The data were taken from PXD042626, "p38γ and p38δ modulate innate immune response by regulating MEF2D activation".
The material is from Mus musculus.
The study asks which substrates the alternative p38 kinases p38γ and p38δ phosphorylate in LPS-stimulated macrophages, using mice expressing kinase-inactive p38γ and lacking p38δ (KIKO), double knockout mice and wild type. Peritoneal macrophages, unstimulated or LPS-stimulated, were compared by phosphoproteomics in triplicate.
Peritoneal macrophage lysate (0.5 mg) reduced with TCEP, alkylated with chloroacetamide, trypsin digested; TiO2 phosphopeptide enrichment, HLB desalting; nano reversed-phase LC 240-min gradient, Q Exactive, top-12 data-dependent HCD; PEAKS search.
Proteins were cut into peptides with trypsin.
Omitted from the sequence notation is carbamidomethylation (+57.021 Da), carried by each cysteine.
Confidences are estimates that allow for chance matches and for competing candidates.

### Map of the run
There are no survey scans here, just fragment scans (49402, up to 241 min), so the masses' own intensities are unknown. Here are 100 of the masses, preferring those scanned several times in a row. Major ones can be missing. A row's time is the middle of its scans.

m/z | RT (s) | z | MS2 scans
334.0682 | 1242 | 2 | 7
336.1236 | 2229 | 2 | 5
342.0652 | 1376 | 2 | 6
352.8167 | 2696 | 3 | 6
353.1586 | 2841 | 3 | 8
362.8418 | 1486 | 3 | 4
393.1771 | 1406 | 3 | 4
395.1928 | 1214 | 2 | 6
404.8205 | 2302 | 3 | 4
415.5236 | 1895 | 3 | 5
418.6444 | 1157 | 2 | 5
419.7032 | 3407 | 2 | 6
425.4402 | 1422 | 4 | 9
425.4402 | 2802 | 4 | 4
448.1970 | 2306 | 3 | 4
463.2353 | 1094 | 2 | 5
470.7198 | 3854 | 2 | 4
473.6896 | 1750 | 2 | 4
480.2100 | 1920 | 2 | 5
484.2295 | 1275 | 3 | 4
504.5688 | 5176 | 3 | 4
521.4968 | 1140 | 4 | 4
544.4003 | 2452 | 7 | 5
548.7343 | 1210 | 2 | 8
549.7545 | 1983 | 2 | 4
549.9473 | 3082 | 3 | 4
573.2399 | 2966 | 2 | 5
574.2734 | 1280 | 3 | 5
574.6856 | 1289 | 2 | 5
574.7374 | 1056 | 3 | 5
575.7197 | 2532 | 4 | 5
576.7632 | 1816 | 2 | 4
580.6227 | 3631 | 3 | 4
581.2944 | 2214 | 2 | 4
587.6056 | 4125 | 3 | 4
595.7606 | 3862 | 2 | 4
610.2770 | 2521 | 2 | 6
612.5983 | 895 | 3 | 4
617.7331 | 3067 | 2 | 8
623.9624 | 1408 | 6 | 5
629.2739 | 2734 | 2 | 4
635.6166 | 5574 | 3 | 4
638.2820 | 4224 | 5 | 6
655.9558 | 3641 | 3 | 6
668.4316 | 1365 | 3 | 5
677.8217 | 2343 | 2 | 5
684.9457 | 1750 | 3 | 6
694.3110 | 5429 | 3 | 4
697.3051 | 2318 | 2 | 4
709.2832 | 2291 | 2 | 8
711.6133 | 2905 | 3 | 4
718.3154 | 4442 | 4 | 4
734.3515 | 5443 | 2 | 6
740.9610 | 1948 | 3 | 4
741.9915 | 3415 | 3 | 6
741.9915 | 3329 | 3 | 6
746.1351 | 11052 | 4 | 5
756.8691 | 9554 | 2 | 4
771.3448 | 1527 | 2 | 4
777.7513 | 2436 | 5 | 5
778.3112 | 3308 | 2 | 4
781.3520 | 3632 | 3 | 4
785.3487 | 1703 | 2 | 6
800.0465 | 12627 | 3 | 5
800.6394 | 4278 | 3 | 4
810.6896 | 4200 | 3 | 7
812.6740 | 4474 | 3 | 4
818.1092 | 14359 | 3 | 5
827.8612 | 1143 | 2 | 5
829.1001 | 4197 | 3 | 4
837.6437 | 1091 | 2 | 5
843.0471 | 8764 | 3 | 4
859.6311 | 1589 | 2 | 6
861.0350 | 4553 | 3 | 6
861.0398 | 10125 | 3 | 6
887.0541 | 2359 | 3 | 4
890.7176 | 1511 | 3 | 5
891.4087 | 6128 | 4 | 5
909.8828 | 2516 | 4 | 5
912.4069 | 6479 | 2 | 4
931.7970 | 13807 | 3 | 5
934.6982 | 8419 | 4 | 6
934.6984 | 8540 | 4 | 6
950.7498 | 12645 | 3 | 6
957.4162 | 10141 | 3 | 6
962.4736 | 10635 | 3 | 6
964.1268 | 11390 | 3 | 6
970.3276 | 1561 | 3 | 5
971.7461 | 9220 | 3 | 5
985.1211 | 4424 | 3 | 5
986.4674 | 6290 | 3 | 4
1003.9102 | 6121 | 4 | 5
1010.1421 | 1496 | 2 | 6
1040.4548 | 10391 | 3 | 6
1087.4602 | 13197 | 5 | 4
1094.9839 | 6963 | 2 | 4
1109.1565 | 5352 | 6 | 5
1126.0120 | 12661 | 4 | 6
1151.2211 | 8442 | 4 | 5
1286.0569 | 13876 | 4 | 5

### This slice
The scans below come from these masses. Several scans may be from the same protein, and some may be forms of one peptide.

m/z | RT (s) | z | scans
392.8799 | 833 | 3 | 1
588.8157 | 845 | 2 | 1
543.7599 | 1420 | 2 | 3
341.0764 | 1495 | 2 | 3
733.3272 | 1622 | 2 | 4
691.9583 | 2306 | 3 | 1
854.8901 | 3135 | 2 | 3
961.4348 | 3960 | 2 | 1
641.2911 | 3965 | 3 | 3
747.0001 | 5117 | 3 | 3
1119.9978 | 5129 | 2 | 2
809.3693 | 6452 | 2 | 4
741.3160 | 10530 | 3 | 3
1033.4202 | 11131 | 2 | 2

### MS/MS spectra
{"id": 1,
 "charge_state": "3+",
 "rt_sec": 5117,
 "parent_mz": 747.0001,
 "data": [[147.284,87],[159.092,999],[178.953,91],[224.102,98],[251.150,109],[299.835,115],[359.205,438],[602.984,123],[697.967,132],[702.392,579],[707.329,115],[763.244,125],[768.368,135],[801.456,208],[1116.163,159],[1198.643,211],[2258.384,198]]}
Likeliest peptide: ATWGDGGDNS(+79.97)PSNVVSKQPSR (low) or AT(+79.97)WGDGGDNSPSNVVSKQPSR (very low)
The doubt is over which residue is modified.
From: Synaptosomal-associated protein 23 (Snap23, O09044), if the peptide is right
Annotated peaks under the best match:
* 359.205 = y3
* 702.392 = y6
* 801.456 = y7
* 1198.643 = y11
* 159.092 = imm W

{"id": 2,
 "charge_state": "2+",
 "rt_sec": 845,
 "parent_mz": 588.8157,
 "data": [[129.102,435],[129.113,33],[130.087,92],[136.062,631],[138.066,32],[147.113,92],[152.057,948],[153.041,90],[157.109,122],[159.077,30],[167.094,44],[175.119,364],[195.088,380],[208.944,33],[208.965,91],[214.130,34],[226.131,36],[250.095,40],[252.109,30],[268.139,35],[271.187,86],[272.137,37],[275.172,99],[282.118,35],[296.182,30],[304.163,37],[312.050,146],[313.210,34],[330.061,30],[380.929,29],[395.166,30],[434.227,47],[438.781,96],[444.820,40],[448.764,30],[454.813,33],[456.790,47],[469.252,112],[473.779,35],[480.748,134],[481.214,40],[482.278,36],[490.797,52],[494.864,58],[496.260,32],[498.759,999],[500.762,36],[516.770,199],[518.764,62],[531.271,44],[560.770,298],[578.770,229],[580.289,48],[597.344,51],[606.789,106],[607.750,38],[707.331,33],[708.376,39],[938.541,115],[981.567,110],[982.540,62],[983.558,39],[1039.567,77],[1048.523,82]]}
Likeliest peptide: HGSAQVKGHGAK (high)
From: Hemoglobin subunit alpha (HBA, P01966, Bos taurus) (or a close relative), a common contaminant
Annotated peaks:
* 147.113 = y1
* 275.172 = y3
* 469.252 = y5
* 597.344 = y6
* 982.540 = y10
* 1039.567 = y11
* 195.088 = b2
* 282.118 = b3
* 481.214 = b5
* 580.289 = b6
* 708.376 = b7
* 129.102 = y1-H2O
* 130.087 = y1-NH3
* 167.094 = a2

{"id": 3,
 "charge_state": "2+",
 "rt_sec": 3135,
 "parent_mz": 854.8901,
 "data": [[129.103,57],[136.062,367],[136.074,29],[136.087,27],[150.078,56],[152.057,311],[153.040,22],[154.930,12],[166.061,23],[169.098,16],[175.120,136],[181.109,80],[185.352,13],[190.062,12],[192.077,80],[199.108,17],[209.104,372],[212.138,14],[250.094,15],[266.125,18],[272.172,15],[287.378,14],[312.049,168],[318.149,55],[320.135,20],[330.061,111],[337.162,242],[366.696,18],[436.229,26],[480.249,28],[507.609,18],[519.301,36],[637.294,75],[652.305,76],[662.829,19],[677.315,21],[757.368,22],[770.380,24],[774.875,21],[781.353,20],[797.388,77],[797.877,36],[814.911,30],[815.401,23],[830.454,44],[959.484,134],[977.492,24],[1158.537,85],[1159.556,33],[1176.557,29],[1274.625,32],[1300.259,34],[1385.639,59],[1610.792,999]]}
Likeliest peptide: AHQVTDES(+79.97)LESTRR (fairly high) or AHQVTDESLES(+79.97)TRR (very low)
The doubt is over which residue is modified.
From: Synaptosomal-associated protein 23 (Snap23, O09044)
Annotated peaks under the best match:
* 175.120 = y1
* 519.301 = y4
* 209.104 = b2
* 337.162 = b3
* 436.229 = b4
* 652.305 = b6
* 781.353 = b7
* 830.454 = y7-H3PO4
* 959.484 = y8-H3PO4
* 480.249 = y8-H3PO4 2+
* 1274.625 = y11-H3PO4
* 770.380 = y13-H3PO4 2+
* 320.135 = b3-NH3
* 181.109 = a2

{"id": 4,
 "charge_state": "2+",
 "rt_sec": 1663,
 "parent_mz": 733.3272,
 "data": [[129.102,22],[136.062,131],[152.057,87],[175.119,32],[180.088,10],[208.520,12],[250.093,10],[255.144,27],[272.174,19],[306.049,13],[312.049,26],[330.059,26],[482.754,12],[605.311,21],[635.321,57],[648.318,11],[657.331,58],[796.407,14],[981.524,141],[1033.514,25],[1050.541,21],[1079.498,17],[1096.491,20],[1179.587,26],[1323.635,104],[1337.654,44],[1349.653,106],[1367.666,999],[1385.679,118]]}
Likeliest peptide: TSES(+79.97)PARGPSGSPR (medium) or TS(+79.97)ESPARGPSGSPR (very low)
The doubt is over which residue is modified.
From: Cytoplasmic dynein 1 light intermediate chain 2 (Dync1li2, Q6PDL0)
Annotated peaks under the best match:
* 175.119 = y1
* 272.174 = y2
* 657.331 = y7
* 981.524 = y10
* 255.144 = y2-NH3
* 796.407 = y8-NH3
* 482.754 = y10-NH3 2+
* 1050.541 = y11-H3PO4
* 1179.587 = y12-H3PO4
* 1096.491 = b12-H3PO4

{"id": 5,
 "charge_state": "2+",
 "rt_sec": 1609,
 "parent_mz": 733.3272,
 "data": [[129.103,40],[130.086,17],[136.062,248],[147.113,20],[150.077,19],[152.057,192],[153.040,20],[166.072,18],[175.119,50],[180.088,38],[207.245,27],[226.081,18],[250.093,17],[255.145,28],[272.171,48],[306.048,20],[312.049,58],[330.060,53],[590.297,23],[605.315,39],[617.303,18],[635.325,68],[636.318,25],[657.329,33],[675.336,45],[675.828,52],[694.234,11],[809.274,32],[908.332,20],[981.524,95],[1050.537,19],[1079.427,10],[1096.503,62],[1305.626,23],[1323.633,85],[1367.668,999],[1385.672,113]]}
Likeliest peptide: TSES(+79.97)PARGPSGSPR (fairly high)
From: Cytoplasmic dynein 1 light intermediate chain 2 (Dync1li2, Q6PDL0)
Annotated peaks:
* 175.119 = y1
* 272.171 = y2
* 657.329 = y7
* 981.524 = y10
* 255.145 = y2-NH3
* 1050.537 = y11-H3PO4
* 590.297 = y12-H3PO4 2+
* 1096.503 = b12-H3PO4

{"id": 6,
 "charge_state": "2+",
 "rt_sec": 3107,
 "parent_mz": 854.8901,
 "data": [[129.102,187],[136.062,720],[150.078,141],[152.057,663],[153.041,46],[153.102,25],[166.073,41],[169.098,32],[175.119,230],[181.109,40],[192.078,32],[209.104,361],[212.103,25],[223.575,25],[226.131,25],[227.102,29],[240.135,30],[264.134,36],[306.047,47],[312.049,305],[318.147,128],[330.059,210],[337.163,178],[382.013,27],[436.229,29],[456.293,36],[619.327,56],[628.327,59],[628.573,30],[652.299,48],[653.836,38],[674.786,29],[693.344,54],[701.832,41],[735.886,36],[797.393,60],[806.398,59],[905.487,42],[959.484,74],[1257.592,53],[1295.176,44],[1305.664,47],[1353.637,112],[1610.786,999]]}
Likeliest peptide: AHQVTDESLES(+79.97)TRR (low) or AHQVTDES(+79.97)LESTRR (very low) or AHQVTDESLEST(+79.97)RR (very low)
The doubt is over which residue is modified.
From: Synaptosomal-associated protein 23 (Snap23, O09044)
Annotated peaks under the best match:
* 175.119 = y1
* 209.104 = b2
* 337.163 = b3
* 436.229 = b4
* 959.484 = y8-H3PO4
* 181.109 = a2

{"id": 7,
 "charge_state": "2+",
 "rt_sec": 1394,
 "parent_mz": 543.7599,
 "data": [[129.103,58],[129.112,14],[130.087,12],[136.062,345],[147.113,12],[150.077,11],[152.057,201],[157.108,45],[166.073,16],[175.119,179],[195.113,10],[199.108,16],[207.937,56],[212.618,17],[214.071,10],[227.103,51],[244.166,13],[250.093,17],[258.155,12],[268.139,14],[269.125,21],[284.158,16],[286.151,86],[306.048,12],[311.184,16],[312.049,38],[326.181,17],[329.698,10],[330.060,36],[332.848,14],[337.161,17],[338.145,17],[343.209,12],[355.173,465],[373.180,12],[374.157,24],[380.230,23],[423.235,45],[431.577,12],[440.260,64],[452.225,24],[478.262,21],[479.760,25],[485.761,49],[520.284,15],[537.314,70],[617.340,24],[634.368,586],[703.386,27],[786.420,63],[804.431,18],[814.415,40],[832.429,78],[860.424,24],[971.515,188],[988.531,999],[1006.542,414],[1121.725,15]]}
Likeliest peptide: RES(+79.97)PPPPAR (high)
From: Serine/threonine-protein kinase PAK 4 (Pak4, Q8BTW9)
Annotated peaks:
* 175.119 = y1
* 343.209 = y3
* 440.260 = y4
* 537.314 = y5
* 634.368 = y6
* 286.151 = b2
* 157.108 = y1-H2O
* 326.181 = y3-NH3
* 423.235 = y4-NH3
* 520.284 = y5-NH3
* 617.340 = y6-NH3
* 703.386 = y7-H3PO4
* 832.429 = y8-H3PO4
* 268.139 = b2-H2O
* 269.125 = b2-NH3
* 355.173 = b3-H3PO4
* 452.225 = b4-H3PO4
* 814.415 = b8-H3PO4
* 129.112 = a1
* 258.155 = a2

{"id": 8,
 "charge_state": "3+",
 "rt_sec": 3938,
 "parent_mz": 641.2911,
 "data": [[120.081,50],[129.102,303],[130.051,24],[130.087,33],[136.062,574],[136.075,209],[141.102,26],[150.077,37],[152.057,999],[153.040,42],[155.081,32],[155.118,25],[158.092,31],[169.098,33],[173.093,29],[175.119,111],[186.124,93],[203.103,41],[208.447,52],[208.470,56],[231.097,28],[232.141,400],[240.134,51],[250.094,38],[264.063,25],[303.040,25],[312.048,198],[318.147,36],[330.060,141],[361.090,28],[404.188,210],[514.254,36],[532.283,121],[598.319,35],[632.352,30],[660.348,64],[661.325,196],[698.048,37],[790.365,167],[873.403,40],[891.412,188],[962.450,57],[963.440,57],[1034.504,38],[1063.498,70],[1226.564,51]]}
Likeliest peptide: KGS(+79.97)ITEYTATEEKGDGR (medium) or KGSIT(+79.97)EYTATEEKGDGR (very low)
The doubt is over which residue is modified.
From: BCL2/adenovirus E1B 19 kDa protein-interacting protein 2 (Bnip2, O54940)
Annotated peaks under the best match:
* 175.119 = y1
* 232.141 = y2
* 404.188 = y4
* 532.283 = y5
* 661.325 = y6
* 790.365 = y7
* 891.412 = y8
* 962.450 = y9
* 1063.498 = y10
* 1226.564 = y11
* 186.124 = b2
* 158.092 = y1-NH3
* 873.403 = y8-H2O
* 169.098 = b2-NH3
* 598.319 = b6-H3PO4
* 1034.504 = b10-H3PO4
* 136.075 = imm Y

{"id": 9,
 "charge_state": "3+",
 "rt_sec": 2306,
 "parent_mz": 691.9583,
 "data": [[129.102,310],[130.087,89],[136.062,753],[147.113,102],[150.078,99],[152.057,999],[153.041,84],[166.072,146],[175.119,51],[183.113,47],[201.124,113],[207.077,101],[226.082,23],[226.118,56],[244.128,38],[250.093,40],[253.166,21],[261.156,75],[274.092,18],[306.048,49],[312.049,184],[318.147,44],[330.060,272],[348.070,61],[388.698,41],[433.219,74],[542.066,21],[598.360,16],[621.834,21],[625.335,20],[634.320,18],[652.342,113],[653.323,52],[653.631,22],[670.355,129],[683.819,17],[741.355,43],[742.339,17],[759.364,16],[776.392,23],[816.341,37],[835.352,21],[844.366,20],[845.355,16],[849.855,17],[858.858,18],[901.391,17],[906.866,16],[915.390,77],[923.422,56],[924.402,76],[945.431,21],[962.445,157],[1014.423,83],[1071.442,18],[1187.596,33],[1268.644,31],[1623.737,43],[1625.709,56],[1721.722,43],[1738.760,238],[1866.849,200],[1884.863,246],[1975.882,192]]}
Likeliest peptide: EVIRGDCS(+79.97)DGETREENK (fairly high)
From: Zinc finger protein 655 (Znf655, Q9CZP3)
Annotated peaks:
* 147.113 = y1
* 261.156 = y2
* 776.392 = y6
* 388.698 = y6 2+
* 962.445 = y8
* 670.355 = b6
* 129.102 = y1-H2O
* 130.087 = y1-NH3
* 244.128 = y2-NH3
* 759.364 = y6-NH3
* 945.431 = y8-NH3
* 652.342 = b6-H2O
* 653.323 = b6-NH3
* 1014.423 = b9-H3PO4
* 1071.442 = b10-H3PO4
* 915.390 = b16-H3PO4 2+
* 201.124 = a2

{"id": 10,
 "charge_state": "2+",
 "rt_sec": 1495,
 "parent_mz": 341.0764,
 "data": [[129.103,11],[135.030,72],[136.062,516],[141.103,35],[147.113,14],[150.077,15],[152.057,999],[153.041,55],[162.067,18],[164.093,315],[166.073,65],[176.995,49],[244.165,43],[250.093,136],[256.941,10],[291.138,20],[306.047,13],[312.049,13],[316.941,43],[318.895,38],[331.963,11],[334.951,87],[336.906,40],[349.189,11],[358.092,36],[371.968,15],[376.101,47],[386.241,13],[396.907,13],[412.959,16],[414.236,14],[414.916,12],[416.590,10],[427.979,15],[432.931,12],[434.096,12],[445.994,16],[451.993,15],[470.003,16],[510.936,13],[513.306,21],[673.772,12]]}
Likeliest peptide: unidentified

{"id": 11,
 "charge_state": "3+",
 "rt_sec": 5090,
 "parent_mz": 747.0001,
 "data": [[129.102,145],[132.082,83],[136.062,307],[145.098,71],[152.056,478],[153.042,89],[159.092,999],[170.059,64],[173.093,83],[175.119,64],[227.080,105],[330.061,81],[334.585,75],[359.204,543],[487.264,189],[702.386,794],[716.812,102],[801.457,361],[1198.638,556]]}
Likeliest peptide: ATWGDGGDNS(+79.97)PSNVVSKQPSR (fairly high)
From: Synaptosomal-associated protein 23 (Snap23, O09044)
Annotated peaks:
* 175.119 = y1
* 359.204 = y3
* 487.264 = y4
* 702.386 = y6
* 801.457 = y7
* 1198.638 = y11
* 173.093 = b2
* 145.098 = a2
* 159.092 = imm W

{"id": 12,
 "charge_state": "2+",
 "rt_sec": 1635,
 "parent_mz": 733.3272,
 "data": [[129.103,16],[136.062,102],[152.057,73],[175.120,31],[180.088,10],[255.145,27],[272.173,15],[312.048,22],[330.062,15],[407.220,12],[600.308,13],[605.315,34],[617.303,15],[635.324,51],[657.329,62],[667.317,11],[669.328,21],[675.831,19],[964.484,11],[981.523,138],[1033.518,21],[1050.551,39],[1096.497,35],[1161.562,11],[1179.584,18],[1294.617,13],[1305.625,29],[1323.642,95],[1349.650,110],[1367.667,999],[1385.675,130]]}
The same precursor as scan 5 and at about the same time. The peaks in common include scan 5's y1, y2, y7 and y10.
Likeliest peptide: TSES(+79.97)PARGPSGSPR (medium) or TS(+79.97)ESPARGPSGSPR (very low) or T(+79.97)SESPARGPSGSPR (very low)
The doubt is over which residue is modified.
From: Cytoplasmic dynein 1 light intermediate chain 2 (Dync1li2, Q6PDL0)
Annotated peaks under the best match:
* 175.120 = y1
* 272.173 = y2
* 600.308 = y6
* 657.329 = y7
* 407.220 = y8 2+
* 981.523 = y10
* 255.145 = y2-NH3
* 964.484 = y10-NH3
* 1050.551 = y11-H3PO4
* 1179.584 = y12-H3PO4
* 1096.497 = b12-H3PO4

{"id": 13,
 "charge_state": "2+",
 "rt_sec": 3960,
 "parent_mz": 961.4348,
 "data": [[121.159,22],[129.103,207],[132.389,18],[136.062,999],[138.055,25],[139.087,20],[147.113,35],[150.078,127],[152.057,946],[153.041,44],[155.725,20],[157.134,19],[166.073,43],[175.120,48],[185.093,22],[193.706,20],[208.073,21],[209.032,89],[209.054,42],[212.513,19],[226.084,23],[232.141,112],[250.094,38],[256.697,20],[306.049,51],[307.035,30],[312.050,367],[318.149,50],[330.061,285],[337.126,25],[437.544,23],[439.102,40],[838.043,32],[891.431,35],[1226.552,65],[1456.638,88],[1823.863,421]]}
Likeliest peptide: KGS(+79.97)ITEYTATEEKGDGR (medium) or KGSIT(+79.97)EYTATEEKGDGR (very low)
The doubt is over which residue is modified.
From: BCL2/adenovirus E1B 19 kDa protein-interacting protein 2 (Bnip2, O54940)
Annotated peaks under the best match:
* 175.120 = y1
* 232.141 = y2
* 891.431 = y8
* 1226.552 = y11
* 1456.638 = y13

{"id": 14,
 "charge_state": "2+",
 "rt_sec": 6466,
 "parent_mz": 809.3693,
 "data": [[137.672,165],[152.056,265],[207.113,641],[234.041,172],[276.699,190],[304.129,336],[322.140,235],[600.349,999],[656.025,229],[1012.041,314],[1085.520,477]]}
Likeliest peptide: SFSLAS(+79.97)SGNSPISQR (very low) or SFSLASSGNS(+79.97)PISQR (very low) or SFSLASS(+79.97)GNSPISQR (very low)
The doubt is over which residue is modified.
From: Oxysterol-binding protein-related protein 11 (Osbpl11, Q8CI95), if the peptide is right
Annotated peaks under the best match:
* 600.349 = y5
* 322.140 = b3
* 1085.520 = y11-H3PO4
* 304.129 = b3-H2O
* 207.113 = a2

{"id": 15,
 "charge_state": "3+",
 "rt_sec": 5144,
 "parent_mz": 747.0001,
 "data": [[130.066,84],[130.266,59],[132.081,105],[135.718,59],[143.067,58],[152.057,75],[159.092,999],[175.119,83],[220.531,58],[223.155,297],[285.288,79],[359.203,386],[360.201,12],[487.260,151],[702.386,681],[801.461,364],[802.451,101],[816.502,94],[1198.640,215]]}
The same precursor as scan 11. The peaks in common include scan 11's y1, y3, y4, y6, y7 and y11.
Likeliest peptide: ATWGDGGDNS(+79.97)PSNVVSKQPSR (medium) or AT(+79.97)WGDGGDNSPSNVVSKQPSR (very low)
The doubt is over which residue is modified.
From: Synaptosomal-associated protein 23 (Snap23, O09044)
Annotated peaks under the best match:
* 175.119 = y1
* 359.203 = y3
* 487.260 = y4
* 702.386 = y6
* 801.461 = y7
* 1198.640 = y11
* 159.092 = imm W

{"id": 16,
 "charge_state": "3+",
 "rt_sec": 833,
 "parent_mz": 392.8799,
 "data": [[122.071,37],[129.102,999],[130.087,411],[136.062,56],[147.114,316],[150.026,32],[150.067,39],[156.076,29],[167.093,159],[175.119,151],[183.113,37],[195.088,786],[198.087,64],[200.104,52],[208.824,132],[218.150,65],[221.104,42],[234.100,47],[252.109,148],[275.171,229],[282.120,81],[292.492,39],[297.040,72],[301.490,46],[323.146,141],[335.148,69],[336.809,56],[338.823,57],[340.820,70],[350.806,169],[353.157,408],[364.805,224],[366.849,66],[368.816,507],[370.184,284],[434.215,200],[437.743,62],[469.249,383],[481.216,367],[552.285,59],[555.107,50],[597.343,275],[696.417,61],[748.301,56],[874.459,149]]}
Same neutral mass as scan 2, in a different charge state and at about the same time. Shared peaks include that scan's b2, b3, b5, y1, y3, y5 and y6.
Likeliest peptide: HGSAQVKGHGAK (high)
From: Hemoglobin subunit alpha (HBA, P01966, Bos taurus) (or a close relative), a common contaminant
Annotated peaks:
* 147.114 = y1
* 218.150 = y2
* 275.171 = y3
* 469.249 = y5
* 597.343 = y6
* 696.417 = y7
* 195.088 = b2
* 282.120 = b3
* 353.157 = b4
* 481.216 = b5
* 129.102 = y1-H2O
* 130.087 = y1-NH3
* 335.148 = b4-H2O
* 167.093 = a2
* 200.104 = internal AQ
* 252.109 = internal GHG
* 323.146 = internal GHGA

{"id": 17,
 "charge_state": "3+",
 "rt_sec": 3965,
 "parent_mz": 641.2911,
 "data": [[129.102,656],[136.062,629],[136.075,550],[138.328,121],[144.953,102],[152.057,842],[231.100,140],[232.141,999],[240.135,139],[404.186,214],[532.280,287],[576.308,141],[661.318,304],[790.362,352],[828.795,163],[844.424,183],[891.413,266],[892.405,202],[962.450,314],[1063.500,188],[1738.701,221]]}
Likeliest peptide: KGS(+79.97)ITEYTATEEKGDGR (low) or KGSIT(+79.97)EYTATEEKGDGR (very low) or KGSITEY(+79.97)TATEEKGDGR (very low)
The doubt is over which residue is modified.
From: BCL2/adenovirus E1B 19 kDa protein-interacting protein 2 (Bnip2, O54940)
Annotated peaks under the best match:
* 232.141 = y2
* 404.186 = y4
* 532.280 = y5
* 661.318 = y6
* 790.362 = y7
* 891.413 = y8
* 962.450 = y9
* 1063.500 = y10
* 136.075 = imm Y

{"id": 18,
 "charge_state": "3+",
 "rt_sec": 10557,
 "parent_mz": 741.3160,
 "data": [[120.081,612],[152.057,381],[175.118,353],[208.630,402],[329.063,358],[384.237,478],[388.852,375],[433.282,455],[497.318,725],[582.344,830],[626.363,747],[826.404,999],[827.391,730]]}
Likeliest peptide: RNLLEDDS(+79.97)DEEEDFFLR (fairly high)
From: Vesicle-associated membrane protein 4 (Vamp4, O70480)
Annotated peaks:
* 175.118 = y1
* 582.344 = y4
* 826.404 = y6
* 384.237 = b3
* 497.318 = b4
* 626.363 = b5
* 120.081 = imm F

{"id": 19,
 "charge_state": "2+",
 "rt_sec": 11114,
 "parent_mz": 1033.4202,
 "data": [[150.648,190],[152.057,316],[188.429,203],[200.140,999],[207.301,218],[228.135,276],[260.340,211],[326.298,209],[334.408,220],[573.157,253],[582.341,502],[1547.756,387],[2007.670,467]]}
Likeliest peptide: NLLEDDS(+79.97)DEEEDFFLR (low)
From: Vesicle-associated membrane protein 4 (Vamp4, O70480), if the peptide is right
Annotated peaks:
* 582.341 = y4
* 228.135 = b2
* 200.140 = a2

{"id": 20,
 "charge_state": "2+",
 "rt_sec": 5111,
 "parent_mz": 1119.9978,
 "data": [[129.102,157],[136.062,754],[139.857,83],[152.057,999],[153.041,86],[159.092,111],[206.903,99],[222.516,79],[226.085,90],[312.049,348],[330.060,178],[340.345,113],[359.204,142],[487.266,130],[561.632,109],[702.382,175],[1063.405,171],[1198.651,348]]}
Likeliest peptide: ATWGDGGDNS(+79.97)PSNVVSKQPSR (low) or AT(+79.97)WGDGGDNSPSNVVSKQPSR (very low)
The doubt is over which residue is modified.
From: Synaptosomal-associated protein 23 (Snap23, O09044), if the peptide is right
Annotated peaks under the best match:
* 359.204 = y3
* 487.266 = y4
* 702.382 = y6
* 1198.651 = y11
* 159.092 = imm W

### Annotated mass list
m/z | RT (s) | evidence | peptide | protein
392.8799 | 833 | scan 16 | HGSAQVKGHGAK | HBA of Bos taurus (or a close relative), a contaminant
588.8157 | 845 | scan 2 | HGSAQVKGHGAK | HBA of Bos taurus (or a close relative), a contaminant
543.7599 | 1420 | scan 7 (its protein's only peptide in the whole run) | RES(+79.97)PPPPAR | Pak4 (rests on one peptide)
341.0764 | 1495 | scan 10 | unassigned | -
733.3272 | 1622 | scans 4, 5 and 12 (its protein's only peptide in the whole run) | TSES(+79.97)PARGPSGSPR | Dync1li2 (rests on one peptide)
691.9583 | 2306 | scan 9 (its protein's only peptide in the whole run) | EVIRGDCS(+79.97)DGETREENK | Znf655 (rests on one peptide)
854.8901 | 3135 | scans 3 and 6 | AHQVTDES(+79.97)LESTRR (site uncertain) | Snap23
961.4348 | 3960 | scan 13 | KGS(+79.97)ITEYTATEEKGDGR (site uncertain) | Bnip2
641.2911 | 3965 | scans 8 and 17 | KGS(+79.97)ITEYTATEEKGDGR (site uncertain) | Bnip2
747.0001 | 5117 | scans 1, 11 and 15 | ATWGDGGDNS(+79.97)PSNVVSKQPSR | Snap23
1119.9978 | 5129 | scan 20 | ATWGDGGDNS(+79.97)PSNVVSKQPSR (only a guess) | Snap23, if the peptide is right
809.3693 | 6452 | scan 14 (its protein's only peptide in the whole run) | SFSLAS(+79.97)SGNSPISQR (only a guess) | Osbpl11, if the peptide is right (rests on one peptide)
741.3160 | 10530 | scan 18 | RNLLEDDS(+79.97)DEEEDFFLR | Vamp4
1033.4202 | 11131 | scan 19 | NLLEDDS(+79.97)DEEEDFFLR (uncertain) | Vamp4, if the peptide is right

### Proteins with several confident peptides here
- Scans 3, 6, 11 and 15: 2 peptides of Synaptosomal-associated protein 23 (Snap23, O09044). These scans cover residues 13-26 and 101-121 of its 210 residues. Scans 1 and 20 may belong here too.